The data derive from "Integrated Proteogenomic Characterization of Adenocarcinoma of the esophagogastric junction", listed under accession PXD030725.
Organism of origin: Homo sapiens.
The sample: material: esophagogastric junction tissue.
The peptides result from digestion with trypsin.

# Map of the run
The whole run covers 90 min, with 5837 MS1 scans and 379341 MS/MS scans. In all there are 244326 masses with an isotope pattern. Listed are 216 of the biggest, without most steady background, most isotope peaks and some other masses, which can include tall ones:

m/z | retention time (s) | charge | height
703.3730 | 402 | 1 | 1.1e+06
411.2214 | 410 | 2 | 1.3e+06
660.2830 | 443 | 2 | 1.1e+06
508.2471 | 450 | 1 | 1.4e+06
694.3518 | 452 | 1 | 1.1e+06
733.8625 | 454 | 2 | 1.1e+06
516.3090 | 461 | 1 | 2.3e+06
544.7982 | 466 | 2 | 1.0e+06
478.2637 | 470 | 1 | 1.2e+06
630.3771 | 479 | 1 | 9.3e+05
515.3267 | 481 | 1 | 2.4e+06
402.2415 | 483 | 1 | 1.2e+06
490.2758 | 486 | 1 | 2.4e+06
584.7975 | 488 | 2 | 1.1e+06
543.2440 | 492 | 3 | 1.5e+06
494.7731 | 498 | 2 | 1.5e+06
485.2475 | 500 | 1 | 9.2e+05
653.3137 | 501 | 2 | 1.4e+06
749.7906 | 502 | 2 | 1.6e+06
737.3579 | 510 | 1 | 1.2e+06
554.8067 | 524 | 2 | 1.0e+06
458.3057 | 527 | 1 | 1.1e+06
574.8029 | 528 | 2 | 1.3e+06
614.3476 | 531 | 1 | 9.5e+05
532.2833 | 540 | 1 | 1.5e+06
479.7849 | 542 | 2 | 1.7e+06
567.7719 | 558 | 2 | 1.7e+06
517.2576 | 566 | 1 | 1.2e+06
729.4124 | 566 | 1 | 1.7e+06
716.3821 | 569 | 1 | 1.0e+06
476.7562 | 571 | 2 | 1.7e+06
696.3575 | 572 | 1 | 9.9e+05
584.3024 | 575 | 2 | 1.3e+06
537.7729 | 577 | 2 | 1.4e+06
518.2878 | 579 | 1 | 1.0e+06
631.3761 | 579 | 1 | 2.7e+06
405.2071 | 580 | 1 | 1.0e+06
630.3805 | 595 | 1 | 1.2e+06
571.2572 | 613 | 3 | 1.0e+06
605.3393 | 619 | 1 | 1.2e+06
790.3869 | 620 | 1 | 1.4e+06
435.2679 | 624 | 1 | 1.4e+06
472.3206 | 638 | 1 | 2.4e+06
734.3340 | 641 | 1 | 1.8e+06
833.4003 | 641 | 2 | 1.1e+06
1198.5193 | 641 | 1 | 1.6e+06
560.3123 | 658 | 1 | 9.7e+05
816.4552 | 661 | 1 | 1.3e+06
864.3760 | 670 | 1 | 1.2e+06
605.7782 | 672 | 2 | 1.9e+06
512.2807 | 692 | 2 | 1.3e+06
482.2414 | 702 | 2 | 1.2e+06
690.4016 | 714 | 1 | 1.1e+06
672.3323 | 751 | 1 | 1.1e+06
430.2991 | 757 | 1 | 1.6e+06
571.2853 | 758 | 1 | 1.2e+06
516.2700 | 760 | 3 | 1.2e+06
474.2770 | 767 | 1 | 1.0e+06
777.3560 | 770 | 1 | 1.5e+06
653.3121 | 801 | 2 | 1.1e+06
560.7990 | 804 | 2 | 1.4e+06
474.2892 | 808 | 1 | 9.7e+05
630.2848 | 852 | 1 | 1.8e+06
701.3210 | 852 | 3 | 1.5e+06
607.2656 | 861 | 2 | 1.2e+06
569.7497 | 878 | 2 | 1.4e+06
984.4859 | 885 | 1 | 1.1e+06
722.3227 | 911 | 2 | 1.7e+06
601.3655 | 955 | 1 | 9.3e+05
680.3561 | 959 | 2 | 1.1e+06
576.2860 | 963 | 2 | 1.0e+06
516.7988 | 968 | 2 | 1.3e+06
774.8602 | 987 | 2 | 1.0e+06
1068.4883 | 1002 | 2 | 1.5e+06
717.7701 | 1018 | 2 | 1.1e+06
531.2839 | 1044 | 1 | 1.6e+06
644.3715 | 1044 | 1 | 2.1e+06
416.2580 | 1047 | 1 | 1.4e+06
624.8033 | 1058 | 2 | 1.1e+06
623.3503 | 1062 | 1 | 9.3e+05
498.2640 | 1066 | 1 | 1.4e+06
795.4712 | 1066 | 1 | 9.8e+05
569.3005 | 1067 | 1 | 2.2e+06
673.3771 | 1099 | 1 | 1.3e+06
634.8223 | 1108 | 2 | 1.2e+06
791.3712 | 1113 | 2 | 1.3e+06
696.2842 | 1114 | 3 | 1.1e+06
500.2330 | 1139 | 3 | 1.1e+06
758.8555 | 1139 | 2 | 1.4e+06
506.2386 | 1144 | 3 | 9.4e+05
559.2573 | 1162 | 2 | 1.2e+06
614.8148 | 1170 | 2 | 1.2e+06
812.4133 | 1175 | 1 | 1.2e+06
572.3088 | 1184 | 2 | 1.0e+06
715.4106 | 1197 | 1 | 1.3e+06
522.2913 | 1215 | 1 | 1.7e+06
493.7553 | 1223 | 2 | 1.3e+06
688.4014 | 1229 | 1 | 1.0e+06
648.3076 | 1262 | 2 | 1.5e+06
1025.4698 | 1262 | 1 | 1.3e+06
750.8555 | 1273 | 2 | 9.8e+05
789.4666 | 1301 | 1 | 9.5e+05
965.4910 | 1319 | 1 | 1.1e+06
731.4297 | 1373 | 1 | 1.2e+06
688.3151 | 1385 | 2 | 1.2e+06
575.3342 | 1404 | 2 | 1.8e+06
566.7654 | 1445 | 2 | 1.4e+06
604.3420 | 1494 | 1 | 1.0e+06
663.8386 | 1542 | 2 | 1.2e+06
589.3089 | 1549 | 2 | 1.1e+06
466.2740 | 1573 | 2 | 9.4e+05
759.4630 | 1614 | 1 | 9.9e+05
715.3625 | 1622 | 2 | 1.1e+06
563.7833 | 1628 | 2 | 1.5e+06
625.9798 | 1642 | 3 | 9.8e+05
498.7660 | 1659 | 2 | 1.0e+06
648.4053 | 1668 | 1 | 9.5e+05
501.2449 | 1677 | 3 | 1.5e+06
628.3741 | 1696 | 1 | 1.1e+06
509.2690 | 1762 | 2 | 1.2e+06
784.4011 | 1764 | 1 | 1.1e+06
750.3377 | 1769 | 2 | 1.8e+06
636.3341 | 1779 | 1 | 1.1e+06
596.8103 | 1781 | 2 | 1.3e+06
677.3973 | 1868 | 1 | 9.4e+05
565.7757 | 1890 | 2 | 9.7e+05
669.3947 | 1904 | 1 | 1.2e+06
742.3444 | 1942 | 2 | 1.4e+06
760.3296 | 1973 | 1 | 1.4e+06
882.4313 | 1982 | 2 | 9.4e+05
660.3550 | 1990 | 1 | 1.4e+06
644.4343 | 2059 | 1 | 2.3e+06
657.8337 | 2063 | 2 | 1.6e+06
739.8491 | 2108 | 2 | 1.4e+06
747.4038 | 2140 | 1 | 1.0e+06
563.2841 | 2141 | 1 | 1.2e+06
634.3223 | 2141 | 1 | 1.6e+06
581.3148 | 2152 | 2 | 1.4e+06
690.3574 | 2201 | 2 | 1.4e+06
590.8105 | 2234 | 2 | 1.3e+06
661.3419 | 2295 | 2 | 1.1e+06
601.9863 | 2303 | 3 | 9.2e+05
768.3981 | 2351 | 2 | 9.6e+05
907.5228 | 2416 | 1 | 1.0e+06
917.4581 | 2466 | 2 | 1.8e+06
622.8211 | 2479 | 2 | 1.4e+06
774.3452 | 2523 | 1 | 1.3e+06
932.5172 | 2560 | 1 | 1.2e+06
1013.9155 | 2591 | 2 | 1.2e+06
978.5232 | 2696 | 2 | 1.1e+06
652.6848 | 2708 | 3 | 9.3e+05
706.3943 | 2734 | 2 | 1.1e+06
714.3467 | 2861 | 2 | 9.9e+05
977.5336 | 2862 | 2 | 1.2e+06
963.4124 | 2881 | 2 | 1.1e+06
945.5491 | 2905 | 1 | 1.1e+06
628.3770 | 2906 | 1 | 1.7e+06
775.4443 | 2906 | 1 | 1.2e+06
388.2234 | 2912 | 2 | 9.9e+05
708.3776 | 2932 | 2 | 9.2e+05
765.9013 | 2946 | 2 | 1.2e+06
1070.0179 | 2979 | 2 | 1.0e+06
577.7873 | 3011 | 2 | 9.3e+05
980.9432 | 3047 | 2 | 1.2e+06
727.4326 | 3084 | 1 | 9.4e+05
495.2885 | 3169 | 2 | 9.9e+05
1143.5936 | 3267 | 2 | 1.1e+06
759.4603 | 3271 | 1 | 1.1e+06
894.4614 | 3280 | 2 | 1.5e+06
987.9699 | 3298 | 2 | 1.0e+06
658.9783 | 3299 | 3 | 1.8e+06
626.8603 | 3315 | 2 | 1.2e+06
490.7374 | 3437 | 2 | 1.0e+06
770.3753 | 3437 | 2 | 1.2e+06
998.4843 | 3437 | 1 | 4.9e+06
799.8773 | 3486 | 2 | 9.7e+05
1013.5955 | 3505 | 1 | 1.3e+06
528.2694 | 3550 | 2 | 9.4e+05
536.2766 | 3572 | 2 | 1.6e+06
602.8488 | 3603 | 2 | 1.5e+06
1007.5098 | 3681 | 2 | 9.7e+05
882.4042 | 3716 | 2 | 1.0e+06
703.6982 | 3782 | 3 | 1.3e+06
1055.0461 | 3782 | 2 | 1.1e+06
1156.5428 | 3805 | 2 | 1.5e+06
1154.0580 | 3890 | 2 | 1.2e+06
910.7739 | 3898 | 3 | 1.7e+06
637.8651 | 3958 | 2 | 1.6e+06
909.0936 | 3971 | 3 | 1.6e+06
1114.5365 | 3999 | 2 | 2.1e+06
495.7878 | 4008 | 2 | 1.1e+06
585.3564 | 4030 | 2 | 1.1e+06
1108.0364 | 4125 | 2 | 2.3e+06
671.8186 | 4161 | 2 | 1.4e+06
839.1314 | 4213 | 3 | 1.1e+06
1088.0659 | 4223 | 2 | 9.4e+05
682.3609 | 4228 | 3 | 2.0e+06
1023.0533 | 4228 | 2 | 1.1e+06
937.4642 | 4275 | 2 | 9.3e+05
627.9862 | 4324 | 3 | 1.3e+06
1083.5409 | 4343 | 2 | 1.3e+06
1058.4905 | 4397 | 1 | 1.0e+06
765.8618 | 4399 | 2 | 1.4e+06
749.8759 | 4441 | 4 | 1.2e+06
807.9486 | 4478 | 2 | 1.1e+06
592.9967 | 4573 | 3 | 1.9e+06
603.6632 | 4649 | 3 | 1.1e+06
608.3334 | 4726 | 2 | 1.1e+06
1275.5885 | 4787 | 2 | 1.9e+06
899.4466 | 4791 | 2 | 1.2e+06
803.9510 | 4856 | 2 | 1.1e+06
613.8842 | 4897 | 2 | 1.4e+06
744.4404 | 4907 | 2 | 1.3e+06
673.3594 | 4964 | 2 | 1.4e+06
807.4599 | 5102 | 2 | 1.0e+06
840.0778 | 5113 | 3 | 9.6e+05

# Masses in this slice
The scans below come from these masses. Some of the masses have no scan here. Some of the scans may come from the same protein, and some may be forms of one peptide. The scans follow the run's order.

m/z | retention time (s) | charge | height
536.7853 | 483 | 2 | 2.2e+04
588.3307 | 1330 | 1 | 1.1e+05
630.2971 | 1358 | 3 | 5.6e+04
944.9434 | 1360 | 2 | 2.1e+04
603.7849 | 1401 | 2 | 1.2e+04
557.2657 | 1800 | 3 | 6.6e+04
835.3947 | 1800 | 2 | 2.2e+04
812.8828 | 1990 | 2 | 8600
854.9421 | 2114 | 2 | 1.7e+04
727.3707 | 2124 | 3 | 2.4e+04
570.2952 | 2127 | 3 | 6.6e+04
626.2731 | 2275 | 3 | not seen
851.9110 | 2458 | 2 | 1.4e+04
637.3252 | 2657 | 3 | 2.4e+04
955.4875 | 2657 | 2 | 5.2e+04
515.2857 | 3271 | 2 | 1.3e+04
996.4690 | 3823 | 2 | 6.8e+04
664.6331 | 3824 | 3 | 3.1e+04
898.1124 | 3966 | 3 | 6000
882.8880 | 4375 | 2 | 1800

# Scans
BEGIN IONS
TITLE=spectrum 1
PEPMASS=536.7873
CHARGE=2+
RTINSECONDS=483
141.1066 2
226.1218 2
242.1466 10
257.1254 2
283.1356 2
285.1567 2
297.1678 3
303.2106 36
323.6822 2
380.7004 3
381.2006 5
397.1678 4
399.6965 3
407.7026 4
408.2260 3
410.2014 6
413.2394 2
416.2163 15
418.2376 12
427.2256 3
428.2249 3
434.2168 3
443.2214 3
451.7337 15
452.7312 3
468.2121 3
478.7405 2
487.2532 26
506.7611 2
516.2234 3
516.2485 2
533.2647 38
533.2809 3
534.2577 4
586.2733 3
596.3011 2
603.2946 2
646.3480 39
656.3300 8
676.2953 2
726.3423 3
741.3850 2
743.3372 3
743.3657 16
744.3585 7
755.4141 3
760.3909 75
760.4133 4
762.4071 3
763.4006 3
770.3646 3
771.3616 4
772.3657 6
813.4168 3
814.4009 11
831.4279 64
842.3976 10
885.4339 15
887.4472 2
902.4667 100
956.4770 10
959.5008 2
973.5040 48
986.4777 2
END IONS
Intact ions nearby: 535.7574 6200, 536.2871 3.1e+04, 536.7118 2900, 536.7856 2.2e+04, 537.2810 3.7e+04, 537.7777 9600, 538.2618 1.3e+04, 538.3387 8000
Shortlist:
1. VAAANIDDKR, firm
Protein: Isoform 2 of PDZ and LIM domain protein 3 (PDLIM3, Q53GG5-2) (or a close relative)
Annotation:
| m/z | ion |
|---|---|
| 242.1466 | b3 |
| 257.1254 | internal AAN |
| 303.2106 | y2 |
| 323.6822 | y5^2 |
| 380.7004 | y6^2 |
| 407.7026 | y7-NH3^2 |
| 410.2014 | b5-NH3 |
| 416.2163 | y7^2 |
| 418.2376 | y3 |
| 427.2256 | b5 |
| 443.2214 | y8-NH3^2 |
| 451.7337 | y8^2 |
| 478.7405 | y9-NH3^2 |
| 487.2532 | y9^2 |
| 533.2647 | y4 |
| 646.3480 | y5 |
| 743.3657 | y6-NH3 |
| 760.3909 | y6 |
| 770.3646 | b8 |
| 813.4168 | y7-H2O |
| 814.4009 | y7-NH3 |
| 831.4279 | y7 |
| 885.4339 | y8-NH3 |
| 902.4667 | y8 |
| 956.4770 | y9-NH3 |
| 973.5040 | y9 |

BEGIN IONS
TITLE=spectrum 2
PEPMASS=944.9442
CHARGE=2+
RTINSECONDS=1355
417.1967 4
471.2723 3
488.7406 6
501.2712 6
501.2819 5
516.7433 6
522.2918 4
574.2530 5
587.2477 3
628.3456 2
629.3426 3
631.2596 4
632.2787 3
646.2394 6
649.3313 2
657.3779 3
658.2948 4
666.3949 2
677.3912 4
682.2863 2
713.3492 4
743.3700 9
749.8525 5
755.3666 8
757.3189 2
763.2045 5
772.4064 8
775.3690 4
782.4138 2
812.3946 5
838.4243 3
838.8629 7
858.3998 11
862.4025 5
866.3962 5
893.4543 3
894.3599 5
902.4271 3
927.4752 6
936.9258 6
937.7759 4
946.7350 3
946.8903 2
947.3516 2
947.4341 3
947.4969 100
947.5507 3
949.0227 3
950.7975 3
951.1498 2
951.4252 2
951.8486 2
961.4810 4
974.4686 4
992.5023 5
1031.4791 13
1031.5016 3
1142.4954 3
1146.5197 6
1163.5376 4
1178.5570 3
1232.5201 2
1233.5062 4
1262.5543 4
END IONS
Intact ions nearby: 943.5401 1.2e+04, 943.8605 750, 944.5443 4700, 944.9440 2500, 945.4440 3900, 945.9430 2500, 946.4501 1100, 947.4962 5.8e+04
Shortlist:
1. VLQGMVDDGSDDRPAGTR, good
Protein: Isoform 2 of PDZ and LIM domain protein 3 (PDLIM3, Q53GG5-2) (or a close relative)
Annotation:
| m/z | ion |
|---|---|
| 501.2819 | y5 |
| 628.3456 | b6 |
| 657.3779 | y6 |
| 743.3700 | b7 |
| 755.3666 | y7-NH3 |
| 772.4064 | y7 |
| 838.8629 | y16^2 |
| 858.3998 | b8 |
| 974.4686 | y9 |
| 1031.4791 | y10 |
| 1146.5197 | y11 |
| 1232.5201 | b12 |

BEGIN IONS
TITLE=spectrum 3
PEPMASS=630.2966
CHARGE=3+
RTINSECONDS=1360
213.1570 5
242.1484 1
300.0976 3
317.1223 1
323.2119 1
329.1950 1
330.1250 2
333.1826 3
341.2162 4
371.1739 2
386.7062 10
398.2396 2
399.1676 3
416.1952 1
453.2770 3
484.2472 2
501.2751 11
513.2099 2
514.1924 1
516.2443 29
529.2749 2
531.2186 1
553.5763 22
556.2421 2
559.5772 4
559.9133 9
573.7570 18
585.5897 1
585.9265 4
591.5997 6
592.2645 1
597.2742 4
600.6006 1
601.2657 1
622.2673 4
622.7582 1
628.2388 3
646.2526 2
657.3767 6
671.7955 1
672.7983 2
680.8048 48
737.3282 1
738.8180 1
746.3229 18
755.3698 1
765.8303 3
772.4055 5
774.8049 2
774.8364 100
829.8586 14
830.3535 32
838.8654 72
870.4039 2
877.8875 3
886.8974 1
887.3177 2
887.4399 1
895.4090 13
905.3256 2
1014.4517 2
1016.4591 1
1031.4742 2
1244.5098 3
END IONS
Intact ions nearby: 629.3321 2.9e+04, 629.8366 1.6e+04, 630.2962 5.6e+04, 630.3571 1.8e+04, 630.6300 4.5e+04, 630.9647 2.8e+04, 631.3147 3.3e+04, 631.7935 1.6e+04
The same neutral mass as scan 2, in a different charge state and at about the same time. Shared peaks include scan 2's y5, y6, y7, y10 and y16^2.
Shortlist:
1. VLQGMVDDGSDDRPAGTR, firm
Protein: Isoform 2 of PDZ and LIM domain protein 3 (PDLIM3, Q53GG5-2) (or a close relative)
Annotation:
| m/z | ion |
|---|---|
| 213.1570 | b2 |
| 242.1484 | internal LQ |
| 323.2119 | b3-H2O |
| 329.1950 | y6^2 |
| 333.1826 | y3 |
| 341.2162 | b3 |
| 386.7062 | y7^2 |
| 398.2396 | b4 |
| 416.1952 | internal QGMV |
| 484.2472 | y5-NH3 |
| 501.2751 | y5 |
| 516.2443 | y10^2 |
| 529.2749 | b5 |
| 559.5772 | y16^3 |
| 573.7570 | y11^2 |
| 597.2742 | y17^3 |
| 622.2673 | y12-H2O^2 |
| 622.7582 | y12-NH3^2 |
| 657.3767 | y6 |
| 671.7955 | y13-H2O^2 |
| 680.8048 | y13^2 |
| 737.3282 | y14-H2O^2 |
| 746.3229 | y14^2 |
| 755.3698 | y7-NH3 |
| 765.8303 | y15-H2O^2 |
| 772.4055 | y7 |
| 774.8364 | y15^2 |
| 829.8586 | y16-H2O^2 |
| 830.3535 | y16-NH3^2 |
| 838.8654 | y16^2 |
| 870.4039 | y8-NH3 |
| 886.8974 | y17-NH3^2 |
| 887.4399 | y8 |
| 895.4090 | y17^2 |
| 1014.4517 | y10-NH3 |
| 1031.4742 | y10 |
| 1244.5098 | y12-NH3 |

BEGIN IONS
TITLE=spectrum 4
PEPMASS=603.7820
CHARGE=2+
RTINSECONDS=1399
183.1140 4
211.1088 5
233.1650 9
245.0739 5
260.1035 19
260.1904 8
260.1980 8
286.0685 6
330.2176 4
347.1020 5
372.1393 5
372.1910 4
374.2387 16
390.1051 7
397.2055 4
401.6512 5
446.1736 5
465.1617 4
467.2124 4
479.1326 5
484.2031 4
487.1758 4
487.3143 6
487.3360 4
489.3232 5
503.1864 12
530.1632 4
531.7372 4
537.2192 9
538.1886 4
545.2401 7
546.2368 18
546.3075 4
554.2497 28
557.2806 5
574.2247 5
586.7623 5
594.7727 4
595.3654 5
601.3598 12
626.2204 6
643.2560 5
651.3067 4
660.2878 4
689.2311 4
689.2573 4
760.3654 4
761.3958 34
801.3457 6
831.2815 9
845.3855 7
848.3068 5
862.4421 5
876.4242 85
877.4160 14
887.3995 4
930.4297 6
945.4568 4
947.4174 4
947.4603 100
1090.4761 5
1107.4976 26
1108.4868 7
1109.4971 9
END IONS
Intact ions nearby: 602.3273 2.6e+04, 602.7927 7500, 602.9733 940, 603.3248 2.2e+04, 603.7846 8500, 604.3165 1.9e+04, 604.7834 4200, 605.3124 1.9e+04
Shortlist:
1. VC(cam)ADC(cam)NLNLK, firm
Protein: Isoform 2 of PDZ and LIM domain protein 3 (PDLIM3, Q53GG5-2) (or a close relative)
Annotation:
| m/z | ion |
|---|---|
| 260.1035 | b2 |
| 260.1980 | y2 |
| 347.1020 | internal C(cam)AD |
| 374.2387 | y3 |
| 390.1051 | internal DC(cam)N |
| 446.1736 | b4 |
| 487.3143 | y4 |
| 545.2401 | y9-H2O^2 |
| 554.2497 | y9^2 |
| 594.7727 | prec-H2O^2 |
| 601.3598 | y5 |
| 761.3958 | y6 |
| 876.4242 | y7 |
| 930.4297 | y8-NH3 |
| 947.4603 | y8 |
| 1090.4761 | y9-NH3 |
| 1107.4976 | y9 |

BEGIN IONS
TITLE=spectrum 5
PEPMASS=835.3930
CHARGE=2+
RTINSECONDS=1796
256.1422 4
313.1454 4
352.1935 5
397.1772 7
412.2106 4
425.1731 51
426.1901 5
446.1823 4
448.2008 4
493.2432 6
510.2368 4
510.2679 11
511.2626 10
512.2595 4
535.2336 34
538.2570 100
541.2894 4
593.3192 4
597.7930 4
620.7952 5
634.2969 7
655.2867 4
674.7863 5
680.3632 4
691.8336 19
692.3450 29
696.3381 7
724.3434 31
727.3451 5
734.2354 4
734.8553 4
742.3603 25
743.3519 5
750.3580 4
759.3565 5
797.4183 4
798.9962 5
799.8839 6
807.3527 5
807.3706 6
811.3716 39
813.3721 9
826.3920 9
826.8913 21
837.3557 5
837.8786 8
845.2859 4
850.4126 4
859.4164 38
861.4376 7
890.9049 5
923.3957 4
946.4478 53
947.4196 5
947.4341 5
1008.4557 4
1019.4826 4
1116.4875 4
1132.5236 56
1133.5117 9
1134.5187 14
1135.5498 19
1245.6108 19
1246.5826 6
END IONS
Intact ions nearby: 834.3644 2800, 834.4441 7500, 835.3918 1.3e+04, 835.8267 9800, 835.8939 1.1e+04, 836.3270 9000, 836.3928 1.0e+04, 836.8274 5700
Shortlist:
1. GETHLWSPQVSEDGK, firm
Protein: Isoform 2 of PDZ and LIM domain protein 3 (PDLIM3, Q53GG5-2) (or a close relative)
Annotation:
| m/z | ion |
|---|---|
| 397.1772 | b7-H2O^2 |
| 425.1731 | b4 |
| 448.2008 | y4 |
| 510.2368 | b9-NH3^2 |
| 510.2679 | a5 |
| 535.2336 | y5 |
| 538.2570 | b5 |
| 634.2969 | y6 |
| 691.8336 | y12^2 |
| 724.3434 | b6 |
| 742.3603 | y13^2 |
| 811.3716 | b7 |
| 826.3920 | prec-H2O^2 |
| 826.8913 | prec-NH3^2 |
| 859.4164 | y8 |
| 946.4478 | y9 |
| 1132.5236 | y10 |
| 1135.5498 | b10 |
| 1245.6108 | y11 |

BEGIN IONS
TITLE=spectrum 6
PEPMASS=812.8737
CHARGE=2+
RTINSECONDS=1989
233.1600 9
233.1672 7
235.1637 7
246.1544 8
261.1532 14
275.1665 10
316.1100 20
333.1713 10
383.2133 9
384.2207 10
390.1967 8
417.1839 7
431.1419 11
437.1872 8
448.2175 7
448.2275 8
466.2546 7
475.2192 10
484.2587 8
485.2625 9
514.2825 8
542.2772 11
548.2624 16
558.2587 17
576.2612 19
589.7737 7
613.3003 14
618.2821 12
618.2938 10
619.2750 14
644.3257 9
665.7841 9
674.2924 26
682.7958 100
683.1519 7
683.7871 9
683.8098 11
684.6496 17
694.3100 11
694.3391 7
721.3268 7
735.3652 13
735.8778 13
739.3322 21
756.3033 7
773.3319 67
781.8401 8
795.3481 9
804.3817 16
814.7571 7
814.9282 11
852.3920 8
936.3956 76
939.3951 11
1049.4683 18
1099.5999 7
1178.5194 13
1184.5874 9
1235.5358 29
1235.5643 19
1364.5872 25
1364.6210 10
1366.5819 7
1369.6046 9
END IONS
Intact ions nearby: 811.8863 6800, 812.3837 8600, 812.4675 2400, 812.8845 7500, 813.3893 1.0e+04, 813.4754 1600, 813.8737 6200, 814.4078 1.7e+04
Shortlist:
1. FIEGELYC(cam)ETHAR, firm
Protein: Isoform 2 of PDZ and LIM domain protein 3 (PDLIM3, Q53GG5-2) (or a close relative)
Annotation:
| m/z | ion |
|---|---|
| 233.1672 | a2 |
| 246.1544 | y2 |
| 261.1532 | b2 |
| 316.1100 | internal EGE |
| 383.2133 | y3 |
| 390.1967 | b3 |
| 466.2546 | y4-H2O |
| 484.2587 | y4 |
| 558.2587 | b5-H2O |
| 576.2612 | b5 |
| 613.3003 | y5 |
| 618.2821 | y10^2 |
| 674.2924 | y11-NH3^2 |
| 682.7958 | y11^2 |
| 739.3322 | y12^2 |
| 756.3033 | y6-NH3 |
| 773.3319 | y6 |
| 936.3956 | y7 |
| 1049.4683 | y8 |
| 1178.5194 | y9 |
| 1235.5358 | y10 |
| 1364.5872 | y11 |

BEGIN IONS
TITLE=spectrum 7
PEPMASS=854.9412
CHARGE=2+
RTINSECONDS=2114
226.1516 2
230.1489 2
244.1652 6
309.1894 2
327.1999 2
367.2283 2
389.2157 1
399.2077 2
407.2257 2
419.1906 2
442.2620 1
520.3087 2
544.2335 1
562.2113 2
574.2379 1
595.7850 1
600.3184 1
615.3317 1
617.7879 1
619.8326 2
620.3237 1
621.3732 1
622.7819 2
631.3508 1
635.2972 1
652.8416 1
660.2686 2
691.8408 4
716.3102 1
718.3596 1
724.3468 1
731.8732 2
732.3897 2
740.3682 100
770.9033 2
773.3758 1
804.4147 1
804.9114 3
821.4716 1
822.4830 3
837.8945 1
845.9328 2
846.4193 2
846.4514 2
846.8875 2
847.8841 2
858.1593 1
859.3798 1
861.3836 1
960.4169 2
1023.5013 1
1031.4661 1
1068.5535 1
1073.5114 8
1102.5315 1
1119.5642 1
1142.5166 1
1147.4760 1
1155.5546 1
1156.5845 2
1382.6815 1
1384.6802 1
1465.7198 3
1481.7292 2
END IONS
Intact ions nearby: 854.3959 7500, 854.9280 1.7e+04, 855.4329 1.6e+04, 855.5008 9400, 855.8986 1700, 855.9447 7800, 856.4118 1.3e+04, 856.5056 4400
Shortlist:
1. TKPPEGYDTVTLYPK, firm
Protein: Isoform 2 of PDZ and LIM domain protein 3 (PDLIM3, Q53GG5-2) (or a close relative)
Annotation:
| m/z | ion |
|---|---|
| 226.1516 | y2-H2O |
| 230.1489 | b2 |
| 244.1652 | y2 |
| 309.1894 | b3-H2O |
| 327.1999 | b3 |
| 389.2157 | y3-H2O |
| 407.2257 | y3 |
| 520.3087 | y4 |
| 544.2335 | internal PPEGY |
| 562.2113 | internal PEGYD |
| 691.8408 | y12^2 |
| 724.3468 | b13-H2O^2 |
| 740.3682 | y13^2 |
| 773.3758 | b7 |
| 804.4147 | y14^2 |
| 821.4716 | y7 |
| 845.9328 | prec-H2O^2 |
| 846.4193 | prec-NH3^2 |
| 1156.5845 | y10 |
| 1382.6815 | y12 |
| 1465.7198 | b13 |

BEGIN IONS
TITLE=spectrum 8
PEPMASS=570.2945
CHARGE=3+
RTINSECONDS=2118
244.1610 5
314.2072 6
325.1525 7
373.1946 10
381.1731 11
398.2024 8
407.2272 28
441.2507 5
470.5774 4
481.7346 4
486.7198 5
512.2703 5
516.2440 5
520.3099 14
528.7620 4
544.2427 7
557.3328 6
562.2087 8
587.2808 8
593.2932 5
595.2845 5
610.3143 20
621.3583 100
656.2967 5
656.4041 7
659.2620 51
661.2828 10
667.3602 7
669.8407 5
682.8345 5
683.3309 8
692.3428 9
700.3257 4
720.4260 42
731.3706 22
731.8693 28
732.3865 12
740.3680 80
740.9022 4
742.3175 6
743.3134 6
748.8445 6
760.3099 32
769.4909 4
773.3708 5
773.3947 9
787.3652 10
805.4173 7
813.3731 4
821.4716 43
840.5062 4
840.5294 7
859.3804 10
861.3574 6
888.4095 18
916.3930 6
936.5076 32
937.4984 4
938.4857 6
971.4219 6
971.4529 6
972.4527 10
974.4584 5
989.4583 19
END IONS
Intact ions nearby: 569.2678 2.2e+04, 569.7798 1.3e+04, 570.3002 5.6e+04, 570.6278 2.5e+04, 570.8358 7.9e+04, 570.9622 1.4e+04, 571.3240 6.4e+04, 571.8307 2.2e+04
Same neutral mass as scan 7, in a different charge state and at about the same time. The peaks in common include scan 7's y2, y3, y4, y7 and y13^2.
Shortlist:
1. TKPPEGYDTVTLYPK, firm
Protein: Isoform 2 of PDZ and LIM domain protein 3 (PDLIM3, Q53GG5-2) (or a close relative)
Annotation:
| m/z | ion |
|---|---|
| 244.1610 | y2 |
| 314.2072 | internal VTL |
| 381.1731 | internal PPEG |
| 407.2272 | y3 |
| 486.7198 | b9-NH3^2 |
| 520.3099 | y4 |
| 562.2087 | internal PEGYD |
| 593.2932 | b6-NH3 |
| 595.2845 | b11^2 |
| 610.3143 | b6 |
| 621.3583 | y5 |
| 659.2620 | internal PPEGYD |
| 682.8345 | y12-H2O^2 |
| 683.3309 | y12-NH3^2 |
| 720.4260 | y6 |
| 731.3706 | y13-H2O^2 |
| 731.8693 | y13-NH3^2 |
| 740.3680 | y13^2 |
| 773.3708 | b14-NH3^2 |
| 773.3947 | b7 |
| 821.4716 | y7 |
| 888.4095 | b8 |
| 936.5076 | y8 |
| 971.4529 | b9-H2O |
| 989.4583 | b9 |

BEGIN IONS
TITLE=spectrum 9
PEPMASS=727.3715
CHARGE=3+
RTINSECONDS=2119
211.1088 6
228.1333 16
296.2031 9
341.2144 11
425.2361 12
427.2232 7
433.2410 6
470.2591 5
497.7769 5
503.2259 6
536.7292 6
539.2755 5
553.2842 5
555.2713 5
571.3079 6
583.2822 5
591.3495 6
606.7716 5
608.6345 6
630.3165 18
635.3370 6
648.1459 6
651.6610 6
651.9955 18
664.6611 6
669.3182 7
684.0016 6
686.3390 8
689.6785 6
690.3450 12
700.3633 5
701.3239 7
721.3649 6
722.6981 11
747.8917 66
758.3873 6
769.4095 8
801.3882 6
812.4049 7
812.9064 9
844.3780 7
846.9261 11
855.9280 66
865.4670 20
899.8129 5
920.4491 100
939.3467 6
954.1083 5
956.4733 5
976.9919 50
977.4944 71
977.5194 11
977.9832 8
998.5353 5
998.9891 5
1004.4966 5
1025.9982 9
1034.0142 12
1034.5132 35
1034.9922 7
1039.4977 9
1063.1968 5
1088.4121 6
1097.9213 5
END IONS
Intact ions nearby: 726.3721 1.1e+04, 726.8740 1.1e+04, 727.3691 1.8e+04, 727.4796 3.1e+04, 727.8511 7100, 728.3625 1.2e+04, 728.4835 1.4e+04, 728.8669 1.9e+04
Shortlist:
1. INLESEPQEFKPIGTAHNR, good
Protein: Isoform 2 of PDZ and LIM domain protein 3 (PDLIM3, Q53GG5-2) (or a close relative)
Annotation:
| m/z | ion |
|---|---|
| 211.1088 | b2-NH3 |
| 228.1333 | b2 |
| 341.2144 | b3 |
| 470.2591 | b4 |
| 539.2755 | b5-H2O |
| 635.3370 | y11^2 |
| 651.6610 | y17^3 |
| 686.3390 | b6 |
| 689.6785 | y18^3 |
| 721.3649 | prec-H2O^3 |
| 747.8917 | y13^2 |
| 812.4049 | y14^2 |
| 812.9064 | y14^2 M+1 |
| 846.9261 | y15-H2O^2 |
| 855.9280 | y15^2 |
| 865.4670 | y8 |
| 920.4491 | y16^2 |
| 976.9919 | y17^2 |
| 977.4944 | y17^2 M+1 |
| 1034.0142 | y18^2 |

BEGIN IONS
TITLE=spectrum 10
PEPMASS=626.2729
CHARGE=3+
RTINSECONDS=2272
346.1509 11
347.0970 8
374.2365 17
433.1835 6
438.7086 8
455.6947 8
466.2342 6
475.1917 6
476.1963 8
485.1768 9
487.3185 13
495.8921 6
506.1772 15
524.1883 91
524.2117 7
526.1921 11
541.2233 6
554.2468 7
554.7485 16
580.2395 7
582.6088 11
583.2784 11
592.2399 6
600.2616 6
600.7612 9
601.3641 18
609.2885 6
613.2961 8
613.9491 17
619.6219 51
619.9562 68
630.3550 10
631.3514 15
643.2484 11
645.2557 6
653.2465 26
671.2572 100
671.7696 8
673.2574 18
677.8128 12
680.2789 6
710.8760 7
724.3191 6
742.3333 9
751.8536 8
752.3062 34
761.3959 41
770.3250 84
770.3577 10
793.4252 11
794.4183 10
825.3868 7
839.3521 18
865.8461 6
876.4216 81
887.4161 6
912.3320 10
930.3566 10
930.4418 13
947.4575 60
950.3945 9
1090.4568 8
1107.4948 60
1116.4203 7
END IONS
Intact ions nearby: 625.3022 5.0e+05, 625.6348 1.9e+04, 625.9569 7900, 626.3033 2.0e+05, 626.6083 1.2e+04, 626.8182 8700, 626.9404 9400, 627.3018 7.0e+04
Against scan 4, this peptide measures about 670.25 Da heavier. Shared peaks include that scan's y3, y4, y5, y6, y7, y8, y9 and y9^2. Moved by the same mass: that scan's b2 to 930.3566 (b7 here), b4 to 1116.4203 (b9 here).
Shortlist:
1. HPEC(cam)FVC(cam)ADC(cam)NLNLK, firm
Protein: Isoform 2 of PDZ and LIM domain protein 3 (PDLIM3, Q53GG5-2) (or a close relative)
Annotation:
| m/z | ion |
|---|---|
| 346.1509 | b3-H2O |
| 374.2365 | y3 |
| 438.7086 | y7^2 |
| 487.3185 | y4 |
| 506.1772 | b4-H2O |
| 524.1883 | b4 |
| 554.2468 | y9^2 |
| 601.3641 | y5 |
| 653.2465 | b5-H2O |
| 671.2572 | b5 |
| 742.3333 | a6 |
| 761.3959 | y6 |
| 770.3250 | b6 |
| 865.8461 | b14^2 |
| 876.4216 | y7 |
| 912.3320 | b7-H2O |
| 930.3566 | b7 |
| 930.4418 | y8-NH3 |
| 947.4575 | y8 |
| 1090.4568 | y9-NH3 |
| 1107.4948 | y9 |
| 1116.4203 | b9 |

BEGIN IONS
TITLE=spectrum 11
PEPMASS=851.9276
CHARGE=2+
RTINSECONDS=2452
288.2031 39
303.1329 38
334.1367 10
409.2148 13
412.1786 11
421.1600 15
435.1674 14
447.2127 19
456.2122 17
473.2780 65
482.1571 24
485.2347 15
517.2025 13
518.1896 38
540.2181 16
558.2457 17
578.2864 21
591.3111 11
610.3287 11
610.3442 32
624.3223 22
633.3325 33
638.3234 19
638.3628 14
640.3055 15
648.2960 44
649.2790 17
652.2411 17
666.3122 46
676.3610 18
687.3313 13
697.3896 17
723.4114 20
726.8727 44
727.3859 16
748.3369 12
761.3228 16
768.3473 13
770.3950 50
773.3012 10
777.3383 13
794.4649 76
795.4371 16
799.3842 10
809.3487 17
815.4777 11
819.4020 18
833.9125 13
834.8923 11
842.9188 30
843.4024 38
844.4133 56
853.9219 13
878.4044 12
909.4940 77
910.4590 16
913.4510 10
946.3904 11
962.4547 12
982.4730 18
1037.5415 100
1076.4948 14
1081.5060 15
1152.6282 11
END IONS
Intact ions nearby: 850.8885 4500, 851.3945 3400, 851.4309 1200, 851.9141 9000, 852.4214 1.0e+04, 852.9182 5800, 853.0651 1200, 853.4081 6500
Shortlist:
1. YSTSNIQDALHGQLR, firm
Protein: Isoform 2 of PDZ and LIM domain protein 3 (PDLIM3, Q53GG5-2) (or a close relative)
Annotation:
| m/z | ion |
|---|---|
| 288.2031 | y2 |
| 303.1329 | internal TSN |
| 334.1367 | b3-H2O |
| 473.2780 | y4 |
| 610.3442 | y5 |
| 624.3223 | y11-NH3^2 |
| 648.2960 | b6-H2O |
| 649.2790 | b6-NH3 |
| 666.3122 | b6 |
| 676.3610 | y12^2 |
| 726.8727 | y13^2 |
| 770.3950 | y14^2 |
| 777.3383 | b7-NH3 |
| 794.4649 | y7 |
| 842.9188 | prec-H2O^2 |
| 843.4024 | prec-NH3^2 |
| 909.4940 | y8 |
| 1037.5415 | y9 |
| 1076.4948 | b10-NH3 |

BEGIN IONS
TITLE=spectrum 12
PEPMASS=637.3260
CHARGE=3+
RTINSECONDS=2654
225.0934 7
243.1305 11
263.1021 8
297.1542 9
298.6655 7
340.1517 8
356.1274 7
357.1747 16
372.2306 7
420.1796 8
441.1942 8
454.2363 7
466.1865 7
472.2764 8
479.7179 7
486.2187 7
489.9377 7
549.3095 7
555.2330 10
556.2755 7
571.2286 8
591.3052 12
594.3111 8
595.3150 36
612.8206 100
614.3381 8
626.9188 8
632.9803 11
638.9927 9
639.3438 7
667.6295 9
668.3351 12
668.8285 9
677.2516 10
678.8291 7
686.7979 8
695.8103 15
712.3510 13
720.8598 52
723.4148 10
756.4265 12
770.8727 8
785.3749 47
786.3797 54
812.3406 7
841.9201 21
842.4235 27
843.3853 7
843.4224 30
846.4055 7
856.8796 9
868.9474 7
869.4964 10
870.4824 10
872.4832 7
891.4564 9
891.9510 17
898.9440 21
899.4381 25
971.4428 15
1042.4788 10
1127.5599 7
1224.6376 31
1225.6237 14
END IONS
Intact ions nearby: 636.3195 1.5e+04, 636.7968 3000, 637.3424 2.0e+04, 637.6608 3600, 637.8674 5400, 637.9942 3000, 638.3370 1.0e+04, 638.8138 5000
Compared with scan 9, the neutral mass is about 270.14 Da lighter. Moved by the same mass, divided by the ion's charge: that scan's y13^2 to 612.8206 (y11^2 here), y15^2 to 720.8598 (y13^2 here), y16^2 to 785.3749 (y14^2 here), y17^2 to 841.9201 (y15^2 here), y18^2 to 898.9440 (y16^2 here).
Shortlist:
1. INLESEPQEFKPIGTAH, firm
Protein: Isoform 2 of PDZ and LIM domain protein 3 (PDLIM3, Q53GG5-2) (or a close relative)
Annotation:
| m/z | ion |
|---|---|
| 357.1747 | internal NLE |
| 595.3150 | y6 |
| 612.8206 | y11^2 |
| 668.8285 | y12-NH3^2 |
| 712.3510 | y13-NH3^2 |
| 720.8598 | y13^2 |
| 723.4148 | y7 |
| 785.3749 | y14^2 |
| 841.9201 | y15^2 |
| 842.4235 | b15^2 |
| 868.9474 | b16-H2O^2 |
| 870.4824 | y8 |
| 898.9440 | y16^2 |
| 899.4381 | y16^2 M+1 |
| 1224.6376 | y11 |

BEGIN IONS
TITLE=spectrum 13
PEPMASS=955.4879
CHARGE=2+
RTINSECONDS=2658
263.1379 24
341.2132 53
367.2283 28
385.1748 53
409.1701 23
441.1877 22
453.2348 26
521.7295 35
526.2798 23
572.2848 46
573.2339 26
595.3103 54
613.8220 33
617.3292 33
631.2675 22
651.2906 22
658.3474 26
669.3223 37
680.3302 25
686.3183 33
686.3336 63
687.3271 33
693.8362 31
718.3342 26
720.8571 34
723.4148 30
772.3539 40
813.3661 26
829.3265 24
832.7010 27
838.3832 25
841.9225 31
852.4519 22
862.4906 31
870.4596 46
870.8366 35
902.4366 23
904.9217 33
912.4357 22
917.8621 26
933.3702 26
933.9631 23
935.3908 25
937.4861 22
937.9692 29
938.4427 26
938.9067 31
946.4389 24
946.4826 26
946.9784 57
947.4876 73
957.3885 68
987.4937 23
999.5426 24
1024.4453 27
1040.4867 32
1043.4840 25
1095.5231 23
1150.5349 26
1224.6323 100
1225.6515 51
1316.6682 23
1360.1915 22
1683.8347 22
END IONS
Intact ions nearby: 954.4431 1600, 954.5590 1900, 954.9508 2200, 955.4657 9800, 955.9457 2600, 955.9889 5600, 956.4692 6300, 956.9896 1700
Same neutral mass as scan 12, at another charge and at about the same time. The peaks in common include scan 12's y6, y7, y11, y13^2 and y15^2.
Shortlist:
1. INLESEPQEFKPIGTAH, firm
Protein: Isoform 2 of PDZ and LIM domain protein 3 (PDLIM3, Q53GG5-2) (or a close relative)
Annotation:
| m/z | ion |
|---|---|
| 341.2132 | b3 |
| 453.2348 | b4-NH3 |
| 595.3103 | y6 |
| 686.3336 | b6 |
| 720.8571 | y13^2 |
| 723.4148 | y7 |
| 841.9225 | y15^2 |
| 946.4826 | prec-H2O^2 |
| 946.9784 | prec-NH3^2 |
| 947.4876 | prec-NH3^2 M+1 |
| 1040.4867 | b9 |
| 1224.6323 | y11 |
| 1683.8347 | b15 |

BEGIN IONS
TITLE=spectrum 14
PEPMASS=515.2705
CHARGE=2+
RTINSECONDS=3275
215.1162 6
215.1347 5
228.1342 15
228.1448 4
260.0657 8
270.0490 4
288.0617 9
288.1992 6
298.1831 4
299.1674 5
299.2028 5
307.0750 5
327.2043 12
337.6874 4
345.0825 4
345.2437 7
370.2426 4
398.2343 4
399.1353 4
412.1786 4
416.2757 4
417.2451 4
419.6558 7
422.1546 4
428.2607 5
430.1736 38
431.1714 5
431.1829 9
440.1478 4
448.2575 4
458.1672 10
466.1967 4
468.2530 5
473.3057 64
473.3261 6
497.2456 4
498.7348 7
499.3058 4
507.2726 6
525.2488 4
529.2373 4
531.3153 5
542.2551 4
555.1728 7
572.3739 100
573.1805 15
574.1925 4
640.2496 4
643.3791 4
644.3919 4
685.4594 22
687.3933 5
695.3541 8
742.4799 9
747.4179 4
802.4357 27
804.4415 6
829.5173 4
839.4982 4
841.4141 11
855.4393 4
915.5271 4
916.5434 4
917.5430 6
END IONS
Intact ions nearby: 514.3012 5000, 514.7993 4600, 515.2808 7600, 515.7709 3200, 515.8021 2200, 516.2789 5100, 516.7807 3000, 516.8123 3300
Shortlist:
1. C(pyrocam)GSGIVGAVVK, fair
Protein: Isoform 2 of PDZ and LIM domain protein 3 (PDLIM3, Q53GG5-2) (or a close relative), if the peptide is right
Annotation:
| m/z | ion |
|---|---|
| 228.1342 | internal VGA |
| 260.0657 | a3 |
| 270.0490 | b3-H2O |
| 288.0617 | b3 |
| 345.0825 | b4 |
| 345.2437 | y3 |
| 430.1736 | a5 |
| 458.1672 | b5 |
| 473.3057 | y5 |
| 572.3739 | y6 |
| 685.4594 | y7 |
| 742.4799 | y8 |
| 829.5173 | y9 |

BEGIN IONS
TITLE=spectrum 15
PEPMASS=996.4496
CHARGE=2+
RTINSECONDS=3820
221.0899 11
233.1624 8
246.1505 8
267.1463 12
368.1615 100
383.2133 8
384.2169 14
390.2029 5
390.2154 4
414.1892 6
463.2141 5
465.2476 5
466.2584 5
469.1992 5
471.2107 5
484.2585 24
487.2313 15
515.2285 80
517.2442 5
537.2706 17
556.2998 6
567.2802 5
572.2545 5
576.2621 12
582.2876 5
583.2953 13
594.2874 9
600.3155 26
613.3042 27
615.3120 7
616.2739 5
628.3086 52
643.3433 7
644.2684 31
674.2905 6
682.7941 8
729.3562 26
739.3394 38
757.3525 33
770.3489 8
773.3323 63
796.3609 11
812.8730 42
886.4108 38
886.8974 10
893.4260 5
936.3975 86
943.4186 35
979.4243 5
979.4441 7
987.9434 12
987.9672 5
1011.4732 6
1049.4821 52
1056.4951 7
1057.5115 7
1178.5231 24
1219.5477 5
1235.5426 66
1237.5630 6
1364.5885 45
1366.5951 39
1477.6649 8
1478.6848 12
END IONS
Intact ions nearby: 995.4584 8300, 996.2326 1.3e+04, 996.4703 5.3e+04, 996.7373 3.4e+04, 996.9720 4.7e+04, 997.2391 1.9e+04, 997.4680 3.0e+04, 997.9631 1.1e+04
Relative to scan 6, the neutral mass is about 367.15 Da heavier. Recurring here: that scan's y6, y7, y8, y9, y10, y11, y11^2 and y12^2. Moved by the same mass: scan 6's b2 to 628.3086 (b5 here), b3 to 757.3525 (b6 here), b5 to 943.4186 (b8 here).
Shortlist:
1. GYFFIEGELYC(cam)ETHAR, firm
Protein: Isoform 2 of PDZ and LIM domain protein 3 (PDLIM3, Q53GG5-2) (or a close relative)
Annotation:
| m/z | ion |
|---|---|
| 221.0899 | b2 |
| 368.1615 | b3 |
| 383.2133 | y3 |
| 390.2029 | internal FIE |
| 463.2141 | internal GELY |
| 484.2585 | y4 |
| 487.2313 | a4 |
| 515.2285 | b4 |
| 537.2706 | internal FFIE |
| 600.3155 | a5 |
| 613.3042 | y5 |
| 628.3086 | b5 |
| 674.2905 | y11-NH3^2 |
| 682.7941 | y11^2 |
| 729.3562 | a6 |
| 739.3394 | y12^2 |
| 757.3525 | b6 |
| 773.3323 | y6 |
| 796.3609 | b7-H2O |
| 812.8730 | y13^2 |
| 886.4108 | y14^2 |
| 936.3975 | y7 |
| 943.4186 | b8 |
| 987.9434 | prec-NH3^2 |
| 1049.4821 | y8 |
| 1056.4951 | b9 |
| 1178.5231 | y9 |
| 1219.5477 | b10 |
| 1235.5426 | y10 |
| 1364.5885 | y11 |
| 1477.6649 | y12 |

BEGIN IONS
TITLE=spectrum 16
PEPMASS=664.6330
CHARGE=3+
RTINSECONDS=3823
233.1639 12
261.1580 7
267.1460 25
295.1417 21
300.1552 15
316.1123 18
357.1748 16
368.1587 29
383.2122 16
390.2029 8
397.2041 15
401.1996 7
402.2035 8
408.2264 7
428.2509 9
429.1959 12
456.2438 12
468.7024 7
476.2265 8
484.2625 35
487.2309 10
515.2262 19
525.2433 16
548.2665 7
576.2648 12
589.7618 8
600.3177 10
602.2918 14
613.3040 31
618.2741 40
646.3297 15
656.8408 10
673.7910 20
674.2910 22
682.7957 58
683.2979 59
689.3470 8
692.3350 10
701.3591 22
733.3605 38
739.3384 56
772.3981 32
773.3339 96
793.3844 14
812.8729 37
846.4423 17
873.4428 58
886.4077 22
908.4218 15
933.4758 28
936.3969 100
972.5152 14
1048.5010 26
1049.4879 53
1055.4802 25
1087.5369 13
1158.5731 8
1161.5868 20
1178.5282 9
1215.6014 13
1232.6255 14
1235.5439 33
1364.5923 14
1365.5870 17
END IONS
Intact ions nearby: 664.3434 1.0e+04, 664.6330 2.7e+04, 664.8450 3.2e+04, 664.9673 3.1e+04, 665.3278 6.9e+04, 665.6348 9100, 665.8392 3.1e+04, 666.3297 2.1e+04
Same neutral mass as scan 15, in a different charge state and at about the same time. Shared peaks include that scan's y8, y9, y10, y11, y11^2, y12^2, y13^2 and y14^2.
Shortlist:
1. GYFFIEGELYC(cam)ETHAR, firm
Protein: Isoform 2 of PDZ and LIM domain protein 3 (PDLIM3, Q53GG5-2) (or a close relative)
Annotation:
| m/z | ion |
|---|---|
| 233.1639 | internal FI-CO |
| 261.1580 | internal FI |
| 267.1460 | internal FF-CO |
| 295.1417 | internal FF |
| 300.1552 | internal IEG |
| 316.1123 | internal EGE |
| 368.1587 | b3 |
| 383.2122 | y3 |
| 390.2029 | internal FIE |
| 408.2264 | internal FFI |
| 429.1959 | internal IEGE |
| 468.7024 | y7^2 |
| 484.2625 | y4 |
| 487.2309 | a4 |
| 515.2262 | b4 |
| 525.2433 | y8^2 |
| 589.7618 | y9^2 |
| 613.3040 | y5 |
| 618.2741 | y10^2 |
| 673.7910 | y11-H2O^2 |
| 674.2910 | y11-NH3^2 |
| 682.7957 | y11^2 |
| 683.2979 | y11^2 M+1 |
| 739.3384 | y12^2 |
| 773.3339 | y6 |
| 812.8729 | y13^2 |
| 886.4077 | y14^2 |
| 936.3969 | y7 |
| 1049.4879 | y8 |
| 1178.5282 | y9 |
| 1235.5439 | y10 |
| 1364.5923 | y11 |
| 1365.5870 | y11 M+1 |

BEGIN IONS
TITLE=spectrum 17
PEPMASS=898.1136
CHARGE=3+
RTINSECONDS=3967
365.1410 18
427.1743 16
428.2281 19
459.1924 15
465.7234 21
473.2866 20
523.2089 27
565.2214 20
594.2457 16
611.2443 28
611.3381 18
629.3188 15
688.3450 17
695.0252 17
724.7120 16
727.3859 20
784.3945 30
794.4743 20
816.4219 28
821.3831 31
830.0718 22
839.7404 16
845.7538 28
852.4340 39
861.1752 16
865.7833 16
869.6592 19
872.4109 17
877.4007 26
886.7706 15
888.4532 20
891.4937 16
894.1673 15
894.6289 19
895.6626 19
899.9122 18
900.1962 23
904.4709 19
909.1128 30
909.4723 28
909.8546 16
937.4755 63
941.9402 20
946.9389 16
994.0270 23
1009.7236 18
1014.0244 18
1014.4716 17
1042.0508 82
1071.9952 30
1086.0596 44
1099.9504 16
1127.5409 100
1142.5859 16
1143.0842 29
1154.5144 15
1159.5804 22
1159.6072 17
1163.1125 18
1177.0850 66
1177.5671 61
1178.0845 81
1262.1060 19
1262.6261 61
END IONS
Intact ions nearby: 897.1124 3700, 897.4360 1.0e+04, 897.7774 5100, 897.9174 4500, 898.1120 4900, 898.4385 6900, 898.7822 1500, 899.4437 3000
Shortlist:
1. SASYNSPIGLYSTSNIQDALHGQLR, tentative
Protein: Isoform 2 of PDZ and LIM domain protein 3 (PDLIM3, Q53GG5-2) (or a close relative), if the peptide is right
Annotation:
| m/z | ion |
|---|---|
| 473.2866 | y4 |
| 523.2089 | b5 |
| 794.4743 | y7 |
| 877.4007 | b9 |
| 891.4937 | y8-H2O |
| 909.4723 | y8 |
| 1042.0508 | y19^2 |
| 1142.5859 | y21^2 |
| 1143.0842 | y21^2 M+1 |

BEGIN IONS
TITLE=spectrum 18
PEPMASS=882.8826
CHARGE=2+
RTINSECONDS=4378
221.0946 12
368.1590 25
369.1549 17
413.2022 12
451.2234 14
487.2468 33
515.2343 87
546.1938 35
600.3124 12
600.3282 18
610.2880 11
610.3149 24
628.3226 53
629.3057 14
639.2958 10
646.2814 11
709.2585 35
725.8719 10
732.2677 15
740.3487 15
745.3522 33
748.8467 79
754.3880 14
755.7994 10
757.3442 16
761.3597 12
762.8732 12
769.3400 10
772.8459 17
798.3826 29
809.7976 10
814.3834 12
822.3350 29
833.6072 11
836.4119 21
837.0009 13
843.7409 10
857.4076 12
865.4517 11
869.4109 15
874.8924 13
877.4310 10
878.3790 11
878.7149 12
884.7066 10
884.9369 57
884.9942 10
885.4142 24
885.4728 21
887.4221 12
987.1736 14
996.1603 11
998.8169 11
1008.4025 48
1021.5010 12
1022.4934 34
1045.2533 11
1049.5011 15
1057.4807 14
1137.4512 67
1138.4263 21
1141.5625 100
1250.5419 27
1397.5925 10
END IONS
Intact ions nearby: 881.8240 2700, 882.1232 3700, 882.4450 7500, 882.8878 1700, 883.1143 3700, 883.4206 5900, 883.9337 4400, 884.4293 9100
Relative to scan 16, this peptide measures about 227.13 Da lighter. Shared peaks include that scan's b3 and b4. Moved by the same mass, divided by the ion's charge: scan 16's y6 to 546.1938 (y4 here), y7 to 709.2585 (y5 here), y10 to 1008.4025 (y8 here), y11 to 1137.4512 (y9 here), y14^2 to 772.8459 (y12^2 here).
Shortlist:
1. GYFFIEGELYC(cam)ETH, firm
Protein: Isoform 2 of PDZ and LIM domain protein 3 (PDLIM3, Q53GG5-2) (or a close relative)
Annotation:
| m/z | ion |
|---|---|
| 221.0946 | b2 |
| 368.1590 | b3 |
| 515.2343 | b4 |
| 546.1938 | y4 |
| 600.3124 | a5 |
| 628.3226 | b5 |
| 709.2585 | y5 |
| 757.3442 | b6 |
| 772.8459 | y12^2 |
| 814.3834 | b7 |
| 822.3350 | y6 |
| 1008.4025 | y8 |
| 1137.4512 | y9 |
| 1250.5419 | y10 |
| 1397.5925 | y11 |

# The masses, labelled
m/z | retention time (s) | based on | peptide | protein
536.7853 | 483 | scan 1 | VAAANIDDKR | PDLIM3 (or a close relative)
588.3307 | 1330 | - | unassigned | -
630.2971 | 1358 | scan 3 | VLQGMVDDGSDDRPAGTR | PDLIM3 (or a close relative)
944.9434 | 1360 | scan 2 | VLQGMVDDGSDDRPAGTR | PDLIM3 (or a close relative)
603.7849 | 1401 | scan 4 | VC(cam)ADC(cam)NLNLK | PDLIM3 (or a close relative)
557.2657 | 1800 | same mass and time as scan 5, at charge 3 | GETHLWSPQVSEDGK | PDLIM3 (or a close relative)
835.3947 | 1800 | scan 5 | GETHLWSPQVSEDGK | PDLIM3 (or a close relative)
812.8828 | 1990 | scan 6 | FIEGELYC(cam)ETHAR | PDLIM3 (or a close relative)
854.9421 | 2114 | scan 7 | TKPPEGYDTVTLYPK | PDLIM3 (or a close relative)
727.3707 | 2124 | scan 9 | INLESEPQEFKPIGTAHNR | PDLIM3 (or a close relative)
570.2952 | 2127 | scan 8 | TKPPEGYDTVTLYPK | PDLIM3 (or a close relative)
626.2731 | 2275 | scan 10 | HPEC(cam)FVC(cam)ADC(cam)NLNLK | PDLIM3 (or a close relative)
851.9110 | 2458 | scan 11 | YSTSNIQDALHGQLR | PDLIM3 (or a close relative)
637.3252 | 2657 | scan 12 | INLESEPQEFKPIGTAH | PDLIM3 (or a close relative)
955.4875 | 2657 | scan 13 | INLESEPQEFKPIGTAH | PDLIM3 (or a close relative)
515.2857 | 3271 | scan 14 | C(pyrocam)GSGIVGAVVK (uncertain) | PDLIM3 (or a close relative), if the peptide is right
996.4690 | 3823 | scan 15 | GYFFIEGELYC(cam)ETHAR | PDLIM3 (or a close relative)
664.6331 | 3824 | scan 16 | GYFFIEGELYC(cam)ETHAR | PDLIM3 (or a close relative)
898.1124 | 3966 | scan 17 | SASYNSPIGLYSTSNIQDALHGQLR (uncertain) | PDLIM3 (or a close relative), if the peptide is right
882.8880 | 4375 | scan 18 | GYFFIEGELYC(cam)ETH | PDLIM3 (or a close relative)

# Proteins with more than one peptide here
- Scans 1, 2, 3, 4, 5, 6, 7, 8, 9, 10, 11, 12, 13, 15, 16 and 18: 12 peptides of Isoform 2 of PDZ and LIM domain protein 3 (PDLIM3, Q53GG5-2). These scans cover residues 83-97, 103-121, 127-136, 150-164, 207-224, 266-280, 283-298 and 301-315 of its 316 residues. Each could also come from a close relative. Scans 14 and 17 may belong here too.